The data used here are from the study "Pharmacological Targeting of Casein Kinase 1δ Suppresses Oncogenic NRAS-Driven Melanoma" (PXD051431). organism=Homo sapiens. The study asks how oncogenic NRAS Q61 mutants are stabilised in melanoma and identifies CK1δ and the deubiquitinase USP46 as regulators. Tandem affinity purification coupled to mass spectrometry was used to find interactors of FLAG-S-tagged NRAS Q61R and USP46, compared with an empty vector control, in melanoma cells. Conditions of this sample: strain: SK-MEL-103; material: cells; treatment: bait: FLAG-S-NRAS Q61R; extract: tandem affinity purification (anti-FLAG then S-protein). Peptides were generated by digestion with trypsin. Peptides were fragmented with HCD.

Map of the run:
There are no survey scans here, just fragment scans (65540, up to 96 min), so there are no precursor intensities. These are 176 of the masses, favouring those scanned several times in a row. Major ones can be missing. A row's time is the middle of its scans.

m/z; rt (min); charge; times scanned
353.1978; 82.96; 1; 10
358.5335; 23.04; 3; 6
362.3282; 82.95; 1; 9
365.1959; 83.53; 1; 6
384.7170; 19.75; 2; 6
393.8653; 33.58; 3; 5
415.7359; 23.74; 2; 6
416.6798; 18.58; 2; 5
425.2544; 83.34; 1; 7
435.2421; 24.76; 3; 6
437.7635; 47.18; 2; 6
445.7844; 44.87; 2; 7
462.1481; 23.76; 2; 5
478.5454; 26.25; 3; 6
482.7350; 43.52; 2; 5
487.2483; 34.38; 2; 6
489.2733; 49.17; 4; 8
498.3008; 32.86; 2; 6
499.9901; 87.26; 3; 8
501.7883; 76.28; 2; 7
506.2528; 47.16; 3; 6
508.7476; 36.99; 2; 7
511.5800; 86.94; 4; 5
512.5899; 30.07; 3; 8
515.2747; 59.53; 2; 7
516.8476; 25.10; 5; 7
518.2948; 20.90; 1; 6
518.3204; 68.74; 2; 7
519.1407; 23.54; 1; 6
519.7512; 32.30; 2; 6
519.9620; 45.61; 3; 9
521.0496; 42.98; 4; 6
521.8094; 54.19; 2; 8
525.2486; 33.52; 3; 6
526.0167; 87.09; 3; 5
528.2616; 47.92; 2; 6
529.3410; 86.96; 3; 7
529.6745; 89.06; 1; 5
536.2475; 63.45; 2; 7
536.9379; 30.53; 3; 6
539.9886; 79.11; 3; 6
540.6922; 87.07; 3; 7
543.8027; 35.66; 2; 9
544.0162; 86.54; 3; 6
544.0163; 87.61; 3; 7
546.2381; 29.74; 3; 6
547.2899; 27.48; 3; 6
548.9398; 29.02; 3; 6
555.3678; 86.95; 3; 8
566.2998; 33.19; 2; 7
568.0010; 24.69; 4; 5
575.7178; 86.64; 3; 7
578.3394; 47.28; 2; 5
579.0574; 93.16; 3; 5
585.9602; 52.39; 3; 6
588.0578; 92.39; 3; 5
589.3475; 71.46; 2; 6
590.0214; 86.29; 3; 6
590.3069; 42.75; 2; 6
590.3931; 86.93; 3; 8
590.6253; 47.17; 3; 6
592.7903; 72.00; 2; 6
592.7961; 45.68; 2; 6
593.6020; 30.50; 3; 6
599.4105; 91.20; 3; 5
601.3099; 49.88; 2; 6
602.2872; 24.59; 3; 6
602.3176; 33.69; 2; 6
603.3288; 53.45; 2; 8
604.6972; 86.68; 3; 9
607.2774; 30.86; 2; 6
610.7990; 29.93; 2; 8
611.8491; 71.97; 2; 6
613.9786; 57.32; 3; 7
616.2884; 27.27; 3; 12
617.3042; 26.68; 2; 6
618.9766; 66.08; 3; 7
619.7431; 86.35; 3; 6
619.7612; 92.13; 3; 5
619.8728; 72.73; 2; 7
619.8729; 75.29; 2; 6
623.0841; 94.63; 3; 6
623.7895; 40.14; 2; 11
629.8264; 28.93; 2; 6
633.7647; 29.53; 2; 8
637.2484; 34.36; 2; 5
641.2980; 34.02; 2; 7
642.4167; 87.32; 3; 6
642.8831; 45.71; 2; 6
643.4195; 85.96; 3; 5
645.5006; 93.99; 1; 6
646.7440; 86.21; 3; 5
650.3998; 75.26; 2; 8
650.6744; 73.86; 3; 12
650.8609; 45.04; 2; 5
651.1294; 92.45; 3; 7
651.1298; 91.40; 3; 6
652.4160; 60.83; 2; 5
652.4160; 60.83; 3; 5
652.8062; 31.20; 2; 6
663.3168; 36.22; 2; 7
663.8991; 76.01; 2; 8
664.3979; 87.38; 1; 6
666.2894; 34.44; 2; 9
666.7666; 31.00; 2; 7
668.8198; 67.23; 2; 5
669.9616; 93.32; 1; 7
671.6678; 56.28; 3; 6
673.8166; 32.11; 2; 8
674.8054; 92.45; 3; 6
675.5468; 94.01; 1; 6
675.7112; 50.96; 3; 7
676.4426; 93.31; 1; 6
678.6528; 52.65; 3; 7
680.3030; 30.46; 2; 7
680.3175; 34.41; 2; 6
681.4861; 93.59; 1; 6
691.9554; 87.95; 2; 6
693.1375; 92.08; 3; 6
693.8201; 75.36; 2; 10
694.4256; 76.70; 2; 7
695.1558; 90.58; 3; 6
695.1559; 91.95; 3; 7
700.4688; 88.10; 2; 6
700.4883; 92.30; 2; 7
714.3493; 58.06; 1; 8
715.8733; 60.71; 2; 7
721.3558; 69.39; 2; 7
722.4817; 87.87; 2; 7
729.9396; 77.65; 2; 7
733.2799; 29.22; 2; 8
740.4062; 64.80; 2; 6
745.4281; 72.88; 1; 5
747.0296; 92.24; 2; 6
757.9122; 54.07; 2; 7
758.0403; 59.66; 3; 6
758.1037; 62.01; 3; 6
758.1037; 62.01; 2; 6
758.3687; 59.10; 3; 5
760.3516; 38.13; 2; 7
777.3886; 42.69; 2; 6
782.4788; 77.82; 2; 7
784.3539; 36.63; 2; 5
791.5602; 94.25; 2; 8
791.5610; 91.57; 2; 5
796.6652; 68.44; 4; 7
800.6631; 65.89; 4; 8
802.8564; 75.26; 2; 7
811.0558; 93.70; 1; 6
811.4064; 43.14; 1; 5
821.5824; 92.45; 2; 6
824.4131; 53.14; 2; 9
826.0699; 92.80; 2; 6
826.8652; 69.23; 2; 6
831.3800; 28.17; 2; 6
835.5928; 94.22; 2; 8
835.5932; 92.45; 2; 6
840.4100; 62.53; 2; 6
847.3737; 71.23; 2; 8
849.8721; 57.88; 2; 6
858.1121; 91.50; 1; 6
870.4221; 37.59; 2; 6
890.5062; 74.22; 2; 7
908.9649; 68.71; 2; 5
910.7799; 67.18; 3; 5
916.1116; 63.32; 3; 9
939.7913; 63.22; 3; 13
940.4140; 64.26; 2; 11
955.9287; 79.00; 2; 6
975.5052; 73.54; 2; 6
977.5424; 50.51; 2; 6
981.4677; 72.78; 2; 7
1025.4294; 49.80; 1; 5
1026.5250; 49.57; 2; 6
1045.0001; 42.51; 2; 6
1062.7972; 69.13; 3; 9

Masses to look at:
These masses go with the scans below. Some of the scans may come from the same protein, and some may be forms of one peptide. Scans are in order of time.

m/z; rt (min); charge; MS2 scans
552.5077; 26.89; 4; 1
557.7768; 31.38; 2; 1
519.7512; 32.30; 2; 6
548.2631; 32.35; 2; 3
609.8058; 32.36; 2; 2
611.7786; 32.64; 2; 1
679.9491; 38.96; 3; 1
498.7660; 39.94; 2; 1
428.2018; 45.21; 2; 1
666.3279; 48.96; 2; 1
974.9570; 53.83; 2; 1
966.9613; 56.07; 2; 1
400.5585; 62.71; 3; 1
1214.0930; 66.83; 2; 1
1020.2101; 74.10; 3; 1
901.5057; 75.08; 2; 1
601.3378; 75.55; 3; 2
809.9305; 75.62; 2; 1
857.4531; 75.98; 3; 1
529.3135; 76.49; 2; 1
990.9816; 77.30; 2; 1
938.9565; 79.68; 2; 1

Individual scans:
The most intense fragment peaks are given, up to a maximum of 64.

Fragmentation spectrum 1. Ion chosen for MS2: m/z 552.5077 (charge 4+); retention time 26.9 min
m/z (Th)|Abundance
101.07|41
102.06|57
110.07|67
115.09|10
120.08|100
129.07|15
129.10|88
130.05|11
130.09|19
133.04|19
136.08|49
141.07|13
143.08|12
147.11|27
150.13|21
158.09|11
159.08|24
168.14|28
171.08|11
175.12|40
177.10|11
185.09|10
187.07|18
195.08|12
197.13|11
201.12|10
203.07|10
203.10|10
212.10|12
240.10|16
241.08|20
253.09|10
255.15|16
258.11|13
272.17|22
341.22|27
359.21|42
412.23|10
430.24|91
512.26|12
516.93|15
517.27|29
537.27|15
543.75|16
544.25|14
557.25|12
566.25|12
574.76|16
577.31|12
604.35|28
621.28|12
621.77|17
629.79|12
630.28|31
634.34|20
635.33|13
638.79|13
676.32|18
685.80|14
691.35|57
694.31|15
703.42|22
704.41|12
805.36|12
Peptide: ENSKREEEEQQEGGFASPR (99%)
Protein: E3 ubiquitin-protein ligase UHRF1 (UHRF1, Q96T88)
Annotated peaks: 101.07 [immonium Q]; 102.06 [a1]; 120.08 [immonium F]; 158.09 [y1-NH3]; 175.12 [y1]; 255.15 [y2-NH3]; 272.17 [y2]; 359.21 [y3]; 412.23 [y4-H2O]; 430.24 [y4]; 557.25 [b9-H2O++]; 566.25 [b9++]; 577.31 [y5]; 621.28 [b10-H2O++]; 621.77 [b10-NH3++]; 630.28 [b10++]; 634.34 [y6]; 685.80 [b11-NH3++]; 691.35 [y7]; 694.31 [b11++]

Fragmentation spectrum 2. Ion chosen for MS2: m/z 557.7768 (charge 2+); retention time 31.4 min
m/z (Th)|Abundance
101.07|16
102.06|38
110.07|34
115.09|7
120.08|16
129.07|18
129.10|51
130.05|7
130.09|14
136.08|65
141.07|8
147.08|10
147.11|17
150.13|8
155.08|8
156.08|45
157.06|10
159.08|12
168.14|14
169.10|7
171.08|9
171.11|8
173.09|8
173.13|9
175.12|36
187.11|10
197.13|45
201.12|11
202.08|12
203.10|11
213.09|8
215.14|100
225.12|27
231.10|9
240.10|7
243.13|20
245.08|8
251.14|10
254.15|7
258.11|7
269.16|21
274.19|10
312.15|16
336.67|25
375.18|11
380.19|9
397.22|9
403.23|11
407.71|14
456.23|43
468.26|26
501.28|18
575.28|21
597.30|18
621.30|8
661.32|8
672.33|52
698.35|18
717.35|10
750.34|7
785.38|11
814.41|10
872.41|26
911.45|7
Peptide: ELSSTEAQLH (99%)
Protein: Myosin-14 (MYH14, Q7Z406)
Annotated peaks: 101.07 [immonium Q]; 102.06 [a1]; 110.07 [immonium H]; 156.08 [y1]; 215.14 [a2]; 225.12 [b2-H2O]; 243.13 [b2]; 269.16 [y2]; 312.15 [b3-H2O]; 380.19 [y3-NH3]; 397.22 [y3]; 468.26 [y4]; 597.30 [y5]; 698.35 [y6]; 785.38 [y7]; 872.41 [y8]

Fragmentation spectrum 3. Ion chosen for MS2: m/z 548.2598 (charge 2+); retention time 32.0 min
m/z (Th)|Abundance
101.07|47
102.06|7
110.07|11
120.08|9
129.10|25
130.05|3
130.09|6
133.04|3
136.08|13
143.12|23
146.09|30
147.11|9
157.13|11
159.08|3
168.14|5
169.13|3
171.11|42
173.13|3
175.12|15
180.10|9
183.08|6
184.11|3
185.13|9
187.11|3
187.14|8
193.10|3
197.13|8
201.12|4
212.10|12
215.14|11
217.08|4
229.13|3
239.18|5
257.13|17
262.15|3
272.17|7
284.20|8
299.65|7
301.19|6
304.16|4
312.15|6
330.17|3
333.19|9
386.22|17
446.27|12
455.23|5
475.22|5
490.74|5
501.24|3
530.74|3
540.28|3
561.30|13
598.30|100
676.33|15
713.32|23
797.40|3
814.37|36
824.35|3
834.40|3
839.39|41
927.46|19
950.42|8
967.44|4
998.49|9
Peptide: [+57.0215]-AQYDDIASR (90%)
Annotated peaks: 101.07 [a1]; 136.08 [immonium Y]; 175.12 [y1]; 229.13 [a2]; 257.13 [b2]; 262.15 [y2]; 333.19 [y3]; 446.27 [y4]; 475.22 [y8-H2O++]; 561.30 [y5]; 676.33 [y6]; 839.39 [y7]; 950.42 [y8-NH3]; 967.44 [y8]

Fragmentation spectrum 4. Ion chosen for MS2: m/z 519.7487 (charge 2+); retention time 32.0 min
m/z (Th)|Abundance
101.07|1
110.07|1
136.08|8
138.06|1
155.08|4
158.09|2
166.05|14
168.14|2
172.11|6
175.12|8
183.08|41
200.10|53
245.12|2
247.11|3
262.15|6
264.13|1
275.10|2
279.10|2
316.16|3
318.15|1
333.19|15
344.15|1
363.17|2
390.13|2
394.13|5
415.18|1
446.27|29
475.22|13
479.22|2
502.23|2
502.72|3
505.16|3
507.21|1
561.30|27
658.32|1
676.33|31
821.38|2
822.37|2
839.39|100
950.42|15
Relative to scan 3, this peptide measures about 57.02 Da lighter. The peaks in common include that scan's y1, y2, y3, y4, y5, y6 and y7. Shifted by that mass: scan 3's b2 to 200.10.
Peptide: AQYDDIASR (99%)
Annotated peaks: 101.07 [immonium Q]; 136.08 [immonium Y]; 158.09 [y1-NH3]; 172.11 [a2]; 175.12 [y1]; 183.08 [b2-NH3]; 200.10 [b2]; 245.12 [y2-NH3]; 262.15 [y2]; 279.10 [YD internal]; 316.16 [y3-NH3]; 333.19 [y3]; 344.15 [DDI internal]; 363.17 [b3]; 394.13 [YDD internal]; 415.18 [DDIA internal]; 446.27 [y4]; 475.22 [y8-H2O++]; 507.21 [YDDI internal]; 561.30 [y5]; 658.32 [y6-H2O]; 676.33 [y6]; 821.38 [y7-H2O]; 822.37 [y7-NH3]; 839.39 [y7]; 950.42 [y8-NH3]

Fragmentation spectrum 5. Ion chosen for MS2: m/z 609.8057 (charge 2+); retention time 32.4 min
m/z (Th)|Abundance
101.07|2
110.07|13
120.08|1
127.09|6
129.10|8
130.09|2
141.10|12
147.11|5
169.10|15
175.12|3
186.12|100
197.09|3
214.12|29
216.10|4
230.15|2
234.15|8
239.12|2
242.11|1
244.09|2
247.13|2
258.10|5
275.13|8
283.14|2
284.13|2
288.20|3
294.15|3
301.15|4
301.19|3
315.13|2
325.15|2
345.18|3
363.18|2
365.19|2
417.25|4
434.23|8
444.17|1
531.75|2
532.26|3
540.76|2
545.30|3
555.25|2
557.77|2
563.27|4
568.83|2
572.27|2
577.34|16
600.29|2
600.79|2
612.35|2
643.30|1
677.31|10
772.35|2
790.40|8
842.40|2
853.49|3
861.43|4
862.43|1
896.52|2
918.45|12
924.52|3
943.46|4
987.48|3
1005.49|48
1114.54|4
Peptide: NVSGALNEAESK (99%)
Protein: Myosin-14 (MYH14, Q7Z406)
Annotated peaks: 129.10 [y1-H2O]; 130.09 [y1-NH3]; 147.11 [y1]; 186.12 [a2]; 197.09 [b2-NH3]; 214.12 [b2]; 216.10 [SGA internal]; 234.15 [y2]; 244.09 [NE internal]; 283.14 [b3-H2O]; 284.13 [b3-NH3]; 301.15 [b3]; 315.13 [NEA internal]; 345.18 [y3-H2O]; 434.23 [y4]; 444.17 [NEAE internal]; 563.27 [y5]; 677.31 [y6]; 790.40 [y7]; 861.43 [y8]; 918.45 [y9]; 987.48 [y10-H2O]; 1005.49 [y10]

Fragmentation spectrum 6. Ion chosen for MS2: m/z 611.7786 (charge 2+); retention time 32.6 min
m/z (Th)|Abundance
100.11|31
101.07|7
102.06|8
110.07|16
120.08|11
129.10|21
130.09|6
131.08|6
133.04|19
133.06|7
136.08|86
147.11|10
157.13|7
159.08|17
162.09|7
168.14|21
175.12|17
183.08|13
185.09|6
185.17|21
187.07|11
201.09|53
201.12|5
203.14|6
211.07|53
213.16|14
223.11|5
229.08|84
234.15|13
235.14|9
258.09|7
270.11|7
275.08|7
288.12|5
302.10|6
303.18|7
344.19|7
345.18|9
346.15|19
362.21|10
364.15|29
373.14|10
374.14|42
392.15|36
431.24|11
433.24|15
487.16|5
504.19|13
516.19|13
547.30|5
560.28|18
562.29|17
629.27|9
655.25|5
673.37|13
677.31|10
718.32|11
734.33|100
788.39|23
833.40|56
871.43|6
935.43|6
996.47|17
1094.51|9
Peptide: DATM[+15.9949]DLEQQR (90%)
Protein: Myosin-14 (MYH14, Q7Z406)
Annotated peaks: 101.07 [immonium Q]; 102.06 [immonium E]; 159.08 [a2]; 175.12 [y1]; 187.07 [b2]; 270.11 [b3-H2O]; 288.12 [b3]; 303.18 [y2]; 431.24 [y3]; 560.28 [y4]; 673.37 [y5]; 788.39 [y6]; 871.43 [y7-CH4SO]; 935.43 [y7]

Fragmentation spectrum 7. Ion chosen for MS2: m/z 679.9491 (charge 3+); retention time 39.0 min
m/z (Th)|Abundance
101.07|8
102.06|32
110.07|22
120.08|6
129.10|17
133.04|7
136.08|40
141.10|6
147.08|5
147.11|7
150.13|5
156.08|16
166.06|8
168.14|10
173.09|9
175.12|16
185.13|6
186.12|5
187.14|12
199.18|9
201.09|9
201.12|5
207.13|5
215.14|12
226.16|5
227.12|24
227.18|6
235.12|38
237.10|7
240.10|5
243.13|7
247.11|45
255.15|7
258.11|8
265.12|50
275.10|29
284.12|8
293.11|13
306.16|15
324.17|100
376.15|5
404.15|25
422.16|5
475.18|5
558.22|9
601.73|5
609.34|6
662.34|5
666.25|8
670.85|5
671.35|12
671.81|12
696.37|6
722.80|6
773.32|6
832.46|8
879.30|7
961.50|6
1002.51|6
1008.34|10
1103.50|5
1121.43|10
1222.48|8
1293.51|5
Peptide: EYEATLEEC[+57.0215]C[+57.0215]AKDDPHA (99%)
Protein: Albumin (ALB, P02769, Bos taurus), a common contaminant
Annotated peaks: 102.06 [a1]; 110.07 [immonium H]; 133.04 [immonium C(cam)]; 136.08 [immonium Y]; 173.09 [AT internal]; 187.14 [TL-CO internal]; 201.09 [EA internal]; 207.13 [PH-CO internal]; 215.14 [TL internal]; 227.12 [y2]; 235.12 [PH internal]; 243.13 [LE internal]; 265.12 [a2]; 275.10 [b2-H2O]; 293.11 [b2]; 306.16 [y3-H2O]; 324.17 [y3]; 404.15 [b3-H2O]; 422.16 [b3]; 475.18 [b4-H2O]; 601.73 [y10++]; 666.25 [y11++]; 722.80 [y12++]; 773.32 [y13++]

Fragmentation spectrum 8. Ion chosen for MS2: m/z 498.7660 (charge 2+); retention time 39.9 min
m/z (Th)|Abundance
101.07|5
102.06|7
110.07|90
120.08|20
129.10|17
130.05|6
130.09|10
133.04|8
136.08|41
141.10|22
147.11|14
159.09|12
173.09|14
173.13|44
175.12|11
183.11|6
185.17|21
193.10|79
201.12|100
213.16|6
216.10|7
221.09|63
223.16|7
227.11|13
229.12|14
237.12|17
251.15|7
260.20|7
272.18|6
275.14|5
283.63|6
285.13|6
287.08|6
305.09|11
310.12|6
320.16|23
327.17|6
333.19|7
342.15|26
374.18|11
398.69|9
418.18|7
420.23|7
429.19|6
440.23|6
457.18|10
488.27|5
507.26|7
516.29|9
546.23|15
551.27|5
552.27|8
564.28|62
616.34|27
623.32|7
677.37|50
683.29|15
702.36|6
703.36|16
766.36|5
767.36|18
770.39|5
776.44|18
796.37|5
Peptide: GYVIGSC[+57.0215]IK (99%)
Protein: Actin-related protein 3 (ACTR3, P61158) (or a close relative)
Annotated peaks: 129.10 [y1-H2O]; 130.09 [y1-NH3]; 133.04 [immonium C(cam)]; 136.08 [immonium Y]; 147.11 [y1]; 193.10 [a2]; 221.09 [b2]; 260.20 [y2]; 287.08 [GSC[+57.0215]-H2O internal]; 305.09 [GSC[+57.0215] internal]; 320.16 [b3]; 418.18 [IGSC[+57.0215] internal]; 420.23 [y3]; 507.26 [y4]; 564.28 [y5]; 677.37 [y6]; 776.44 [y7]

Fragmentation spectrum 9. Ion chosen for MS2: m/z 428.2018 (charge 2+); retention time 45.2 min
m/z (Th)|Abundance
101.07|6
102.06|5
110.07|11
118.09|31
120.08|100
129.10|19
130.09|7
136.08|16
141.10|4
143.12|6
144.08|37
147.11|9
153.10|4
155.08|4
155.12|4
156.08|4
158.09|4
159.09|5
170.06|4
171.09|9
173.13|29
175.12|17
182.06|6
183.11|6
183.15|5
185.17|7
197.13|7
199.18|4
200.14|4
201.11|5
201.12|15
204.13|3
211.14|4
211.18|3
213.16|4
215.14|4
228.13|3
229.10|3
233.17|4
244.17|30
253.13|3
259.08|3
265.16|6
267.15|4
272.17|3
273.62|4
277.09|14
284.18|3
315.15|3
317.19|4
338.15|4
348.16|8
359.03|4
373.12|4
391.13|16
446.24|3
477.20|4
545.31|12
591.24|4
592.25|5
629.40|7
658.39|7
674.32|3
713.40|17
Peptide: TVM[+15.9949]ENFV (98%)
Protein: Albumin (ALB, P02769, Bos taurus), a common contaminant
Annotated peaks: 102.06 [immonium E]; 118.09 [y1]; 120.08 [immonium F]; 173.13 [a2]; 183.11 [b2-H2O]; 201.12 [b2]; 265.16 [y2]; 348.16 [b3]; 373.12 [M[+15.9949]EN-H2O internal]; 391.13 [M[+15.9949]EN internal]; 477.20 [b4]; 591.24 [b5]; 674.32 [b6-CH4SO]

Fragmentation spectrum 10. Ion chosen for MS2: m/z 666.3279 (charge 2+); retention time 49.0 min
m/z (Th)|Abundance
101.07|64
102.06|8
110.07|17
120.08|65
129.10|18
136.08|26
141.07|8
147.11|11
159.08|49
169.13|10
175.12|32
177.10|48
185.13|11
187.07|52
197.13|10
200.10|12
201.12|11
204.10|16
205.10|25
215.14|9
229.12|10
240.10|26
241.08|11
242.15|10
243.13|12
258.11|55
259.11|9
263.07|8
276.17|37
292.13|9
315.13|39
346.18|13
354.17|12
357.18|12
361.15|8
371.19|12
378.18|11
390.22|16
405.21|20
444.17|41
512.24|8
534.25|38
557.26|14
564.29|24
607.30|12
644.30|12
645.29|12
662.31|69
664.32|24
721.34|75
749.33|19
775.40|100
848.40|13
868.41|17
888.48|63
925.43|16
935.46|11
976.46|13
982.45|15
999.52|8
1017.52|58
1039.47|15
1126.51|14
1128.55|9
Peptide: DAQELLQEETR (99%)
Protein: Myosin-14 (MYH14, Q7Z406)
Annotated peaks: 101.07 [immonium Q]; 102.06 [immonium E]; 159.08 [a2]; 175.12 [y1]; 187.07 [b2]; 200.10 [AQ internal]; 215.14 [EL-CO internal]; 240.10 [QE-H2O internal]; 242.15 [LQ internal]; 243.13 [EL internal]; 258.11 [QE internal]; 276.17 [y2]; 315.13 [b3]; 371.19 [QEL internal]; 405.21 [y3]; 444.17 [b4]; 534.25 [y4]; 557.26 [b5]; 564.29 [y9-H2O++]; 644.30 [y5-H2O]; 645.29 [y5-NH3]; 662.31 [y5]; 775.40 [y6]; 888.48 [y7]; 999.52 [y8-H2O]; 1017.52 [y8]; 1128.55 [y9-NH3]

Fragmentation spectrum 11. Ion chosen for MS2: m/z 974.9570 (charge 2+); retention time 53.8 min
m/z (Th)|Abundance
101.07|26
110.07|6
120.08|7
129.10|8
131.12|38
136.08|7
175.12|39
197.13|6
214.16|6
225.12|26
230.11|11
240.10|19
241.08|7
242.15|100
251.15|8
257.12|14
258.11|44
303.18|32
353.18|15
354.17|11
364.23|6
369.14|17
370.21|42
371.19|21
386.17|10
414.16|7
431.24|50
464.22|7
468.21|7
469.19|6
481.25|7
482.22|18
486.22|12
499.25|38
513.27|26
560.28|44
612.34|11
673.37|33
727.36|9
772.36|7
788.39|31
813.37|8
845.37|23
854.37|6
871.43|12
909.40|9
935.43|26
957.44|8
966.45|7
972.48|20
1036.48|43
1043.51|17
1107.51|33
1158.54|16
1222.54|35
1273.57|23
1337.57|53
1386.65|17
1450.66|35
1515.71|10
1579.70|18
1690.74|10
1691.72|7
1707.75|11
Against scan 6, this peptide measures about 726.36 Da heavier. Recurring here: scan 6's y1, y2, y3, y4, y5, y6 and y7.
Peptide: LQQELDDATM[+15.9949]DLEQQR (99%)
Protein: Myosin-14 (MYH14, Q7Z406)
Annotated peaks: 101.07 [immonium Q]; 175.12 [y1]; 214.16 [a2]; 225.12 [b2-NH3]; 230.11 [QE-CO internal]; 240.10 [QE-H2O internal]; 242.15 [b2]; 257.12 [QQ internal]; 258.11 [QE internal]; 303.18 [y2]; 353.18 [b3-NH3]; 370.21 [b3]; 371.19 [QEL internal]; 386.17 [QQE internal]; 431.24 [y3]; 481.25 [b4-H2O]; 482.22 [b4-NH3]; 486.22 [QELD internal]; 499.25 [b4]; 560.28 [y4]; 612.34 [b5]; 673.37 [y5]; 727.36 [b6]; 788.39 [y6]; 845.37 [y14-H2O++]; 854.37 [y14++]; 871.43 [y7-CH4SO]; 909.40 [y15-H2O++]; 935.43 [y7]; 972.48 [y8-CH4SO]; 1036.48 [y8]; 1043.51 [y9-CH4SO]; 1107.51 [y9]; 1158.54 [y10-CH4SO]; 1222.54 [y10]; 1273.57 [y11-CH4SO]; 1337.57 [y11]; 1386.65 [y12-CH4SO]; 1450.66 [y12]; 1515.71 [y13-CH4SO]; 1579.70 [y13]; 1690.74 [y14-NH3]; 1707.75 [y14]

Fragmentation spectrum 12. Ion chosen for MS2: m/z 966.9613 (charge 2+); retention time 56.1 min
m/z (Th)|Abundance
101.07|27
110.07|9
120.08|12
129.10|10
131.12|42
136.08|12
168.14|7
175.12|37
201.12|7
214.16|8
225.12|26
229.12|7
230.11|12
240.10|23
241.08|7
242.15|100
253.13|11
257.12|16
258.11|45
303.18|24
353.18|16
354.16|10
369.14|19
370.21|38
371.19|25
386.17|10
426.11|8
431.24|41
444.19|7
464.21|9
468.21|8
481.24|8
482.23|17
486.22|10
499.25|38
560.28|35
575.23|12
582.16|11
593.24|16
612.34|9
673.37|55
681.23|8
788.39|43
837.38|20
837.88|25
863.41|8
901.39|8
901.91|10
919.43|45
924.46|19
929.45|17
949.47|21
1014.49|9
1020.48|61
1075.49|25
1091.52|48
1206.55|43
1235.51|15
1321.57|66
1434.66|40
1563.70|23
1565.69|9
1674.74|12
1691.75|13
Against scan 11, this peptide measures about 15.99 Da lighter. The peaks in common include scan 11's b4, b5, y1, y2, y3, y4, y5 and y6. Moved by the same mass: scan 11's y7 to 919.43, y8 to 1020.48, y9 to 1091.52, y10 to 1206.55, y11 to 1321.57.
Peptide: LQQELDDATMDLEQQR (99%)
Protein: Myosin-14 (MYH14, Q7Z406)
Annotated peaks: 101.07 [immonium Q]; 175.12 [y1]; 201.12 [LD-CO internal]; 214.16 [a2]; 225.12 [b2-NH3]; 229.12 [LD internal]; 230.11 [QE-CO internal]; 240.10 [QE-H2O internal]; 242.15 [b2]; 257.12 [QQ internal]; 258.11 [QE internal]; 303.18 [y2]; 353.18 [b3-NH3]; 370.21 [b3]; 371.19 [QEL internal]; 386.17 [QQE internal]; 431.24 [y3]; 481.24 [b4-H2O]; 482.23 [b4-NH3]; 486.22 [QELD internal]; 499.25 [b4]; 560.28 [y4]; 612.34 [b5]; 673.37 [y5]; 788.39 [y6]; 837.38 [y14-H2O++]; 837.88 [y14-H2O++ 13C]; 901.91 [y15-NH3++]; 919.43 [y7]; 1014.49 [b9]; 1020.48 [y8]; 1091.52 [y9]; 1206.55 [y10]; 1321.57 [y11]; 1434.66 [y12]; 1563.70 [y13]; 1674.74 [y14-NH3]; 1691.75 [y14]

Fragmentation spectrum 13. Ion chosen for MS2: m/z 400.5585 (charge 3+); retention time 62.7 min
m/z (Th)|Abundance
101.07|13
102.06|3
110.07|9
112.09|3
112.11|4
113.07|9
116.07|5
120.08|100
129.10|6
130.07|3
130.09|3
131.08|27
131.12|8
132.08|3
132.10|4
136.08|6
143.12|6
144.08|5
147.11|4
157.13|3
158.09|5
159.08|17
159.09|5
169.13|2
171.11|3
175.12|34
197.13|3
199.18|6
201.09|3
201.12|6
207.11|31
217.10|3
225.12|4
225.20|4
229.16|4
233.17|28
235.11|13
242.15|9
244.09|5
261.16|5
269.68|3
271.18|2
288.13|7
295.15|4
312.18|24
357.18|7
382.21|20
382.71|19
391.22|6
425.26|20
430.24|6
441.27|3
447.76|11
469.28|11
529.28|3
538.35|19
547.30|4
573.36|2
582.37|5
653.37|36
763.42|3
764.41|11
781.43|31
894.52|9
Peptide: ASFLQDLIHR (99%)
Protein: Metal cation symporter ZIP14 (SLC39A14, Q15043)
Annotated peaks: 101.07 [immonium Q]; 110.07 [immonium H]; 112.09 [immonium R-NH3]; 120.08 [immonium F]; 131.08 [a2]; 158.09 [y1-NH3]; 159.08 [b2]; 175.12 [y1]; 207.11 [SF-CO internal]; 217.10 [SF-H2O internal]; 235.11 [SF internal]; 242.15 [LQ internal]; 244.09 [QD internal]; 261.16 [y4-NH3++]; 269.68 [y4++]; 288.13 [b3-H2O]; 295.15 [y2-NH3]; 312.18 [y2]; 357.18 [LQD internal]; 382.21 [y6-H2O++]; 382.71 [y6-NH3++]; 391.22 [y6++]; 425.26 [y3]; 447.76 [y7++]; 529.28 [b5-H2O]; 538.35 [y4]; 653.37 [y5]; 763.42 [y6-H2O]; 764.41 [y6-NH3]; 781.43 [y6]; 894.52 [y7]

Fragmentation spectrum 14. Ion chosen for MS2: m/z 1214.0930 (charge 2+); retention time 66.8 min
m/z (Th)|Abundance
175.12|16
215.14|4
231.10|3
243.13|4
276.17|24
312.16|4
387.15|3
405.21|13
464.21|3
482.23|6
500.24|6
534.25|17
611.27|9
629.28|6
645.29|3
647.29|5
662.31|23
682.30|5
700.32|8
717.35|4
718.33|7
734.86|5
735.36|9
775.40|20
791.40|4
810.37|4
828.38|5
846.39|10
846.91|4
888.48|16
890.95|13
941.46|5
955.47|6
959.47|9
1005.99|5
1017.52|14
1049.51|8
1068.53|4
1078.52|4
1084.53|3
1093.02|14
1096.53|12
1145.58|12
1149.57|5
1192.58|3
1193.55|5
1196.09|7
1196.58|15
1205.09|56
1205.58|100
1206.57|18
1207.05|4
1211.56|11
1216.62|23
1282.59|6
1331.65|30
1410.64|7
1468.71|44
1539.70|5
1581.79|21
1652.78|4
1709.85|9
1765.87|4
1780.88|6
Relative to scan 10, this peptide measures about 1095.53 Da heavier. Recurring here: scan 10's y1, y2, y3, y4, y5, y6, y7 and y8. Shifted by that mass: scan 10's b2 to 1282.59 (b12 here), b4 to 1539.70 (b14 here), b5 to 1652.78 (b15 here).
Peptide: ELSSTEAQLHDAQELLQEETR (99%)
Protein: Myosin-14 (MYH14, Q7Z406)
Annotated peaks: 175.12 [y1]; 215.14 [a2]; 231.10 [TE internal]; 243.13 [b2]; 276.17 [y2]; 312.16 [b3-H2O]; 387.15 [QEE internal]; 405.21 [y3]; 500.24 [b5-H2O]; 534.25 [y4]; 629.28 [b6-H2O]; 645.29 [y5-NH3]; 647.29 [b6]; 662.31 [y5]; 700.32 [b7-H2O]; 718.33 [b7]; 734.86 [y12++]; 735.36 [y12++ 13C]; 775.40 [y6]; 791.40 [y13++]; 828.38 [b8-H2O]; 846.39 [b8]; 846.91 [y14-NH3++]; 888.48 [y7]; 890.95 [y15++]; 941.46 [b9-H2O]; 955.47 [y16++]; 959.47 [b9]; 1005.99 [y17++]; 1017.52 [y8]; 1049.51 [y18++]; 1068.53 [a10]; 1078.52 [b10-H2O]; 1093.02 [y19++]; 1096.53 [b10]; 1145.58 [y9]; 1149.57 [y20++]; 1193.55 [b11-H2O]; 1205.09 [precursor-H2O++]; 1205.58 [precursor-NH3++]; 1211.56 [b11]; 1216.62 [y10]; 1282.59 [b12]; 1331.65 [y11]; 1468.71 [y12]; 1539.70 [b14]; 1581.79 [y13]; 1652.78 [b15]; 1709.85 [y14]; 1765.87 [b16]; 1780.88 [y15]

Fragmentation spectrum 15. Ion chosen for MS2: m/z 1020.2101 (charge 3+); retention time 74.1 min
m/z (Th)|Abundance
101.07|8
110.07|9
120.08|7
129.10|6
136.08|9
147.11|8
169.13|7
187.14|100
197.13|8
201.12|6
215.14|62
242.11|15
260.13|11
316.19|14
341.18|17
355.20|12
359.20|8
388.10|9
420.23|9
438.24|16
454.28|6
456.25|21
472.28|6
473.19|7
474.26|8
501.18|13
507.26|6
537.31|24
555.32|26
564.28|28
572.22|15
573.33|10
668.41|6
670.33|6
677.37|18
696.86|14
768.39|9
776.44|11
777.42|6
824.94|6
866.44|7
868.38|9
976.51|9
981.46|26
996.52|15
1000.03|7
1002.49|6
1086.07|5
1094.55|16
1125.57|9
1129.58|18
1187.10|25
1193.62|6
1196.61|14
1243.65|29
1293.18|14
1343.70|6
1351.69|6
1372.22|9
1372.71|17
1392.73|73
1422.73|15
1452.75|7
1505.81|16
Relative to scan 8, the neutral mass is about 2062.09 Da heavier. The peaks in common include scan 8's y1, y3, y4, y5, y6 and y7.
Peptide: TLTGTVIDSGDGVTHVIPVAEGYVIGSC[+57.0215]IK (90%)
Protein: Actin-related protein 3 (ACTR3, P61158)
Annotated peaks: 110.07 [immonium H]; 129.10 [y1-H2O]; 136.08 [immonium Y]; 147.11 [y1]; 187.14 [a2]; 197.13 [b2-H2O]; 201.12 [TV internal]; 215.14 [b2]; 242.11 [TGT-H2O internal]; 260.13 [TGT internal]; 316.19 [b3]; 355.20 [b4-H2O]; 359.20 [TGTV internal]; 420.23 [y3]; 456.25 [b5-H2O]; 474.26 [b5]; 507.26 [y4]; 555.32 [b6-H2O]; 564.28 [y5]; 573.33 [b6]; 677.37 [y6]; 696.86 [y13++]; 768.39 [b16-H2O++]; 776.44 [y7]; 824.94 [b17-H2O++]; 996.52 [y9]; 1000.03 [y19++]; 1086.07 [y21++]; 1125.57 [y10]; 1129.58 [y22++]; 1187.10 [y23++]; 1196.61 [y11]; 1243.65 [y24++]; 1293.18 [y25++]; 1343.70 [y26++]; 1372.22 [y27++]; 1372.71 [y27++ 13C]; 1392.73 [y13]; 1422.73 [y28++]; 1505.81 [y14]

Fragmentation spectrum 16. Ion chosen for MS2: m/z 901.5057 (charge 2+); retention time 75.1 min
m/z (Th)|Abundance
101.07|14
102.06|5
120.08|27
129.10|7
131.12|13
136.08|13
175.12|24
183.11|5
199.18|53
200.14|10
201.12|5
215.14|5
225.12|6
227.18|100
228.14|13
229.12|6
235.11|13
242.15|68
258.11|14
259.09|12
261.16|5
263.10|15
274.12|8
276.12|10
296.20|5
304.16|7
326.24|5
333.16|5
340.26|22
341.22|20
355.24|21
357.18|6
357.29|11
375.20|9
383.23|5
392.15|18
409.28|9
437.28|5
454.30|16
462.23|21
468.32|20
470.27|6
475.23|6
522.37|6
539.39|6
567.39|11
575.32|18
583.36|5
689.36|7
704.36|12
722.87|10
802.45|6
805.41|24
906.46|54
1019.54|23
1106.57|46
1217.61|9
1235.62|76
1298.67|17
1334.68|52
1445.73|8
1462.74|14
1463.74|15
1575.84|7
Peptide: LLLQVESLTTELSAER (99%)
Protein: Myosin-14 (MYH14, Q7Z406)
Annotated peaks: 101.07 [immonium Q]; 102.06 [immonium E]; 175.12 [y1]; 183.11 [SL-H2O internal]; 199.18 [a2]; 200.14 [QV-CO internal]; 201.12 [SL internal]; 215.14 [LT internal]; 227.18 [b2]; 228.14 [QV internal]; 229.12 [VE internal]; 242.15 [LQ internal]; 304.16 [y2]; 340.26 [b3]; 341.22 [LQV internal]; 355.24 [LLQ internal]; 357.18 [QVE internal]; 375.20 [y3]; 454.30 [LLQV internal]; 462.23 [y4]; 468.32 [b4]; 539.39 [a5]; 567.39 [b5]; 575.32 [y5]; 704.36 [y6]; 722.87 [y13-H2O++]; 805.41 [y7]; 906.46 [y8]; 1019.54 [y9]; 1106.57 [y10]; 1217.61 [y11-H2O]; 1235.62 [y11]; 1334.68 [y12]; 1445.73 [y13-NH3]; 1462.74 [y13]; 1463.74 [y13 13C]; 1575.84 [y14]

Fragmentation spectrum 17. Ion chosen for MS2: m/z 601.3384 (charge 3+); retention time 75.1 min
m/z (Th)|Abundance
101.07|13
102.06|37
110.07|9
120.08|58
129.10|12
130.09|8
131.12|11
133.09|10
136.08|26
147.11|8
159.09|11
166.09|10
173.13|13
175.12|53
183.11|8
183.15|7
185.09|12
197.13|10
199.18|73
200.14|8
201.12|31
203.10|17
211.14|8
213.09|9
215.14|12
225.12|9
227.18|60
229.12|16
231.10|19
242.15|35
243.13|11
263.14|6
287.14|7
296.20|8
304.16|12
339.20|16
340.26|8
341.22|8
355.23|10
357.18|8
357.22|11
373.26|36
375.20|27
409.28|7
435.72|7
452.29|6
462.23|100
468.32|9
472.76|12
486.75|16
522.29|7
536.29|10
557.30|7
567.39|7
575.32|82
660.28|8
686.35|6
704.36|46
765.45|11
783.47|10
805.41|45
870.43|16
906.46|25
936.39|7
The same neutral mass as scan 16, in a different charge state and at about the same time. Shared peaks include that scan's y1, y2, y3, y4, y5, y6, y7 and y8.
Peptide: LLLQVESLTTELSAER (99%)
Protein: Myosin-14 (MYH14, Q7Z406)
Annotated peaks: 101.07 [immonium Q]; 102.06 [immonium E]; 173.13 [SL-CO internal]; 175.12 [y1]; 183.11 [SL-H2O internal]; 185.09 [TT-H2O internal]; 197.13 [LT-H2O internal]; 199.18 [a2]; 201.12 [SL internal]; 203.10 [TT internal]; 213.09 [TE-H2O internal]; 215.14 [LT internal]; 225.12 [EL-H2O internal]; 227.18 [b2]; 229.12 [VE internal]; 231.10 [TE internal]; 242.15 [LQ internal]; 243.13 [EL internal]; 287.14 [y2-NH3]; 304.16 [y2]; 340.26 [b3]; 341.22 [LQV internal]; 355.23 [LLQ internal]; 357.18 [QVE internal]; 375.20 [y3]; 462.23 [y4]; 468.32 [b4]; 557.30 [y5-H2O]; 567.39 [b5]; 575.32 [y5]; 686.35 [y6-H2O]; 704.36 [y6]; 765.45 [b7-H2O]; 783.47 [b7]; 805.41 [y7]; 906.46 [y8]

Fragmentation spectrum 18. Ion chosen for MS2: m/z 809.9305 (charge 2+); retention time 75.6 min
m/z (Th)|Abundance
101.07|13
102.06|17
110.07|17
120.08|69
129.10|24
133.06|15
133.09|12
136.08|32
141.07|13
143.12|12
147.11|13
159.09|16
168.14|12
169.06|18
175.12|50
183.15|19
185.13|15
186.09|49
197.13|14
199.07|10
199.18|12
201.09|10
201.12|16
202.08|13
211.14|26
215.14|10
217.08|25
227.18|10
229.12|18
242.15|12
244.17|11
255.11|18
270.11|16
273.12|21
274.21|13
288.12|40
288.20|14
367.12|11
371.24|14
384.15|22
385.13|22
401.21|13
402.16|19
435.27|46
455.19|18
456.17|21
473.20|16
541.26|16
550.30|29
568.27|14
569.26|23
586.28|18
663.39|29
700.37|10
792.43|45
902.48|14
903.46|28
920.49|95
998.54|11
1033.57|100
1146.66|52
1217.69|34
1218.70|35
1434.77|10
Peptide: ANSEALIQEIDFLR (99%)
Annotated peaks: 101.07 [immonium Q]; 102.06 [immonium E]; 120.08 [immonium F]; 169.06 [b2-NH3]; 175.12 [y1]; 185.13 [AL internal]; 186.09 [b2]; 199.07 [SE-H2O internal]; 199.18 [LI-CO internal]; 201.09 [EA internal]; 201.12 [ID-CO internal]; 202.08 [NS internal]; 217.08 [SE internal]; 227.18 [LI internal]; 229.12 [ID internal]; 242.15 [IQ internal]; 255.11 [b3-H2O]; 270.11 [SEA-H2O internal]; 273.12 [b3]; 288.12 [SEA internal]; 288.20 [y2]; 384.15 [b4-H2O]; 385.13 [b4-NH3]; 402.16 [b4]; 435.27 [y3]; 455.19 [b5-H2O]; 456.17 [b5-NH3]; 473.20 [b5]; 550.30 [y4]; 568.27 [b6-H2O]; 569.26 [b6-NH3]; 586.28 [b6]; 663.39 [y5]; 792.43 [y6]; 902.48 [y7-H2O]; 903.46 [y7-NH3]; 920.49 [y7]; 1033.57 [y8]; 1146.66 [y9]; 1217.69 [y10]; 1218.70 [y10 13C]

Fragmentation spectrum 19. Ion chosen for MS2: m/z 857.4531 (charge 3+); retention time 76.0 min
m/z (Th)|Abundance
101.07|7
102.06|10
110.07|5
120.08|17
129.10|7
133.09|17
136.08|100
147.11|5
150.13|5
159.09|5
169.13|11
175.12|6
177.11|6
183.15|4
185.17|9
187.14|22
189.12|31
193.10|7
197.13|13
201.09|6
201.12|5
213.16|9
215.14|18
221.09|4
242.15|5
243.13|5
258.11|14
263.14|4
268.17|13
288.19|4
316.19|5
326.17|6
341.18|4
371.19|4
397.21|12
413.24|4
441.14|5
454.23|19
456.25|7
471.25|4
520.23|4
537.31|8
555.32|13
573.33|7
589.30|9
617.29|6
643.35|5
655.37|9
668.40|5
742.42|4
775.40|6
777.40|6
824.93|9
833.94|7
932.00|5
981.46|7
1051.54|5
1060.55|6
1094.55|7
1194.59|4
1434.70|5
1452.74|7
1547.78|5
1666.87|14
Relative to scan 15, the neutral mass is about 488.27 Da lighter. The peaks in common include scan 15's b2, b3 and b6.
Peptide: TLTGTVIDSGDGVTHVIPVAEGYVIG (90%)
Protein: Actin-related protein 3 (ACTR3, P61158)
Annotated peaks: 102.06 [immonium E]; 110.07 [immonium H]; 136.08 [immonium Y]; 185.17 [VI-CO internal]; 187.14 [a2]; 189.12 [y2]; 193.10 [GY-CO internal]; 197.13 [b2-H2O]; 201.09 [AE internal]; 201.12 [TV internal]; 213.16 [VI internal]; 215.14 [b2]; 221.09 [GY internal]; 258.11 [AEG internal]; 263.14 [YV internal]; 268.17 [PVA internal]; 288.19 [y3]; 316.19 [b3]; 397.21 [PVAE internal]; 454.23 [PVAEG internal]; 456.25 [b5-H2O]; 555.32 [b6-H2O]; 573.33 [b6]; 617.29 [PVAEGY internal]; 668.40 [b7-H2O]; 777.40 [b16++]; 824.93 [b17-H2O++]; 833.94 [b17++]; 932.00 [b19++]; 1051.54 [b22-H2O++]; 1060.55 [b22++]; 1666.87 [b17]

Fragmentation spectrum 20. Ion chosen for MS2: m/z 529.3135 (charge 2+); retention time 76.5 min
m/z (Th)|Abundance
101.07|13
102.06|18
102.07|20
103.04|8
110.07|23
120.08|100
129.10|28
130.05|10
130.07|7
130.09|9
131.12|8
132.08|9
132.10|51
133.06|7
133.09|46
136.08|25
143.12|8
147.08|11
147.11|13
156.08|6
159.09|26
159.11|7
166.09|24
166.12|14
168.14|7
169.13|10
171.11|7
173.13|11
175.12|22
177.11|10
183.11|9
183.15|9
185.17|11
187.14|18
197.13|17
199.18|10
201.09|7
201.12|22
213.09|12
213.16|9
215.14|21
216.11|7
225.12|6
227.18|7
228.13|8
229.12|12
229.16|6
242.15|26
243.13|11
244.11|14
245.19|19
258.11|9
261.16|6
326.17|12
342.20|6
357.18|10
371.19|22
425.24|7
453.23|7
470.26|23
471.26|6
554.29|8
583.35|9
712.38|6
Peptide: LQEVIETLL (99%)
Protein: 26S proteasome non-ATPase regulatory subunit 12 (PSMD12, O00232)
Annotated peaks: 101.07 [immonium Q]; 102.06 [immonium E]; 132.10 [y1]; 225.12 [b2-NH3]; 227.18 [y2-H2O]; 242.15 [b2]; 245.19 [y2]; 371.19 [b3]; 453.23 [b4-NH3]; 470.26 [b4]; 583.35 [b5]; 712.38 [b6]

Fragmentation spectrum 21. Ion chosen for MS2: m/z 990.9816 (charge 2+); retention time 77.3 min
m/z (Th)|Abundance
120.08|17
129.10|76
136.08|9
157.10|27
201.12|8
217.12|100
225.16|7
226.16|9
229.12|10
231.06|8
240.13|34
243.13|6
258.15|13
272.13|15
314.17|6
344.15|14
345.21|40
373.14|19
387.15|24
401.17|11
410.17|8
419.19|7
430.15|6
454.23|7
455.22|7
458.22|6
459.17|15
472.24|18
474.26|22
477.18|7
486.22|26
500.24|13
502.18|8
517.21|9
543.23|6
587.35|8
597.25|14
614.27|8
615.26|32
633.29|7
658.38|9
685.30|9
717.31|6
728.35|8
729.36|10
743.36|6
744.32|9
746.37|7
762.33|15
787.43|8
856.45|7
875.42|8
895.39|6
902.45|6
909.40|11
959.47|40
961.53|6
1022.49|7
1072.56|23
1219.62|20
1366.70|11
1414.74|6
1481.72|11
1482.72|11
Peptide: GVDDLDFFIGDEAIEKPT (99%)
Protein: Actin-related protein 3 (ACTR3, P61158)
Annotated peaks: 120.08 [immonium F]; 129.10 [a2]; 157.10 [b2]; 201.12 [DL-CO internal]; 217.12 [y2]; 226.16 [KP internal]; 229.12 [DL internal]; 231.06 [DD internal]; 240.13 [EK-H2O internal]; 243.13 [IE internal]; 258.15 [EK internal]; 272.13 [b3]; 314.17 [EAI internal]; 344.15 [DDL internal]; 345.21 [y3]; 373.14 [GDEA internal]; 387.15 [b4]; 410.17 [DFF internal]; 459.17 [DDLD internal]; 472.24 [a5]; 474.26 [y4]; 500.24 [b5]; 597.25 [b6-H2O]; 615.26 [b6]; 658.38 [y6]; 744.32 [b7-H2O]; 762.33 [b7]; 787.43 [y7]; 902.45 [y8]; 909.40 [b8]; 959.47 [y9]; 1022.49 [b9]; 1072.56 [y10]; 1219.62 [y11]; 1366.70 [y12]; 1481.72 [y13]; 1482.72 [y13 13C]

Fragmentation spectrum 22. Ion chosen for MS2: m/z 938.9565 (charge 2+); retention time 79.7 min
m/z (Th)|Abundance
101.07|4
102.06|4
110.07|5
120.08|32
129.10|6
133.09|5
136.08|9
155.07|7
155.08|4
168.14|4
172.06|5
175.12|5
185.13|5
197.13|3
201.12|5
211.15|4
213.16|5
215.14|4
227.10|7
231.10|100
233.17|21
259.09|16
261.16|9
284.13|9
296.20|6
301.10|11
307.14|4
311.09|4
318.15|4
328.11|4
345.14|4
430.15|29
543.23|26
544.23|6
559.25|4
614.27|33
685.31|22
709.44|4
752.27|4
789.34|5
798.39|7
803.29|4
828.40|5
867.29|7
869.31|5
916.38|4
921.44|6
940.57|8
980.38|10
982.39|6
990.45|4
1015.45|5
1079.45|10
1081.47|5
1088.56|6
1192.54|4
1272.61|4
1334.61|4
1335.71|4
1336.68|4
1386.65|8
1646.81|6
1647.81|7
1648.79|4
Peptide: FLGPEIFFHPEFANPD (55%)
Protein: Actin-related protein 3 (ACTR3, P61158) (or a close relative), if the peptide is right
Annotated peaks: 102.06 [immonium E]; 110.07 [immonium H]; 120.08 [immonium F]; 231.10 [y2]; 233.17 [a2]; 261.16 [b2]; 284.13 [GPE internal]; 328.11 [y3-NH3]; 345.14 [y3]; 559.25 [PEFAN internal]; 1088.56 [b9]; 1646.81 [b14]; 1647.81 [b14 13C]

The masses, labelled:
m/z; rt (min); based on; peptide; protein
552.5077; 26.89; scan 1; ENSKREEEEQQEGGFASPR; UHRF1
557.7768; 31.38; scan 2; ELSSTEAQLH; MYH14
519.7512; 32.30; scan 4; AQYDDIASR; -
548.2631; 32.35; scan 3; [+57.0215]-AQYDDIASR; -
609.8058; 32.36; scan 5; NVSGALNEAESK; MYH14
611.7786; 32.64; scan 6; DATM[+15.9949]DLEQQR; MYH14
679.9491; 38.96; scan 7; EYEATLEEC[+57.0215]C[+57.0215]AKDDPHA; ALB of Bos taurus, a contaminant
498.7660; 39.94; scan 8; GYVIGSC[+57.0215]IK; ACTR3 (or a close relative)
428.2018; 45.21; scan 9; TVM[+15.9949]ENFV; ALB of Bos taurus, a contaminant
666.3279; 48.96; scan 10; DAQELLQEETR; MYH14
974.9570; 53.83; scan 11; LQQELDDATM[+15.9949]DLEQQR; MYH14
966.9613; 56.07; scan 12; LQQELDDATMDLEQQR; MYH14
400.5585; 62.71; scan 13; ASFLQDLIHR; SLC39A14
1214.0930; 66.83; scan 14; ELSSTEAQLHDAQELLQEETR; MYH14
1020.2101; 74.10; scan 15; TLTGTVIDSGDGVTHVIPVAEGYVIGSC[+57.0215]IK; ACTR3
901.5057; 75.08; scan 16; LLLQVESLTTELSAER; MYH14
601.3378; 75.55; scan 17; LLLQVESLTTELSAER; MYH14
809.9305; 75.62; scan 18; ANSEALIQEIDFLR; -
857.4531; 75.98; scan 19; TLTGTVIDSGDGVTHVIPVAEGYVIG; ACTR3
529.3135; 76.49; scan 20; LQEVIETLL; PSMD12
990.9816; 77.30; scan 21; GVDDLDFFIGDEAIEKPT; ACTR3
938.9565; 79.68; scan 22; FLGPEIFFHPEFANPD (uncertain); ACTR3 (or a close relative), if the peptide is right

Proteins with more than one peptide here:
- Scans 2, 5, 6, 10, 11, 12, 14, 16 and 17: 7 peptides of Myosin-14 (MYH14, Q7Z406). These scans cover residues 1308-1319, 1326-1346, 1442-1457 and 1779-1794 of its 1995 residues.
- Scans 7 and 9: 2 peptides of Albumin (ALB, P02769, Bos taurus), a common contaminant. These scans cover residues 375-391 and 569-575 of its 607 residues.
- Scans 8, 15, 19 and 21: 4 peptides of Actin-related protein 3 (ACTR3, P61158). These scans cover residues 54-71 and 162-191 of its 418 residues. 1 of the peptides could also come from a close relative. Scan 22 may belong here too.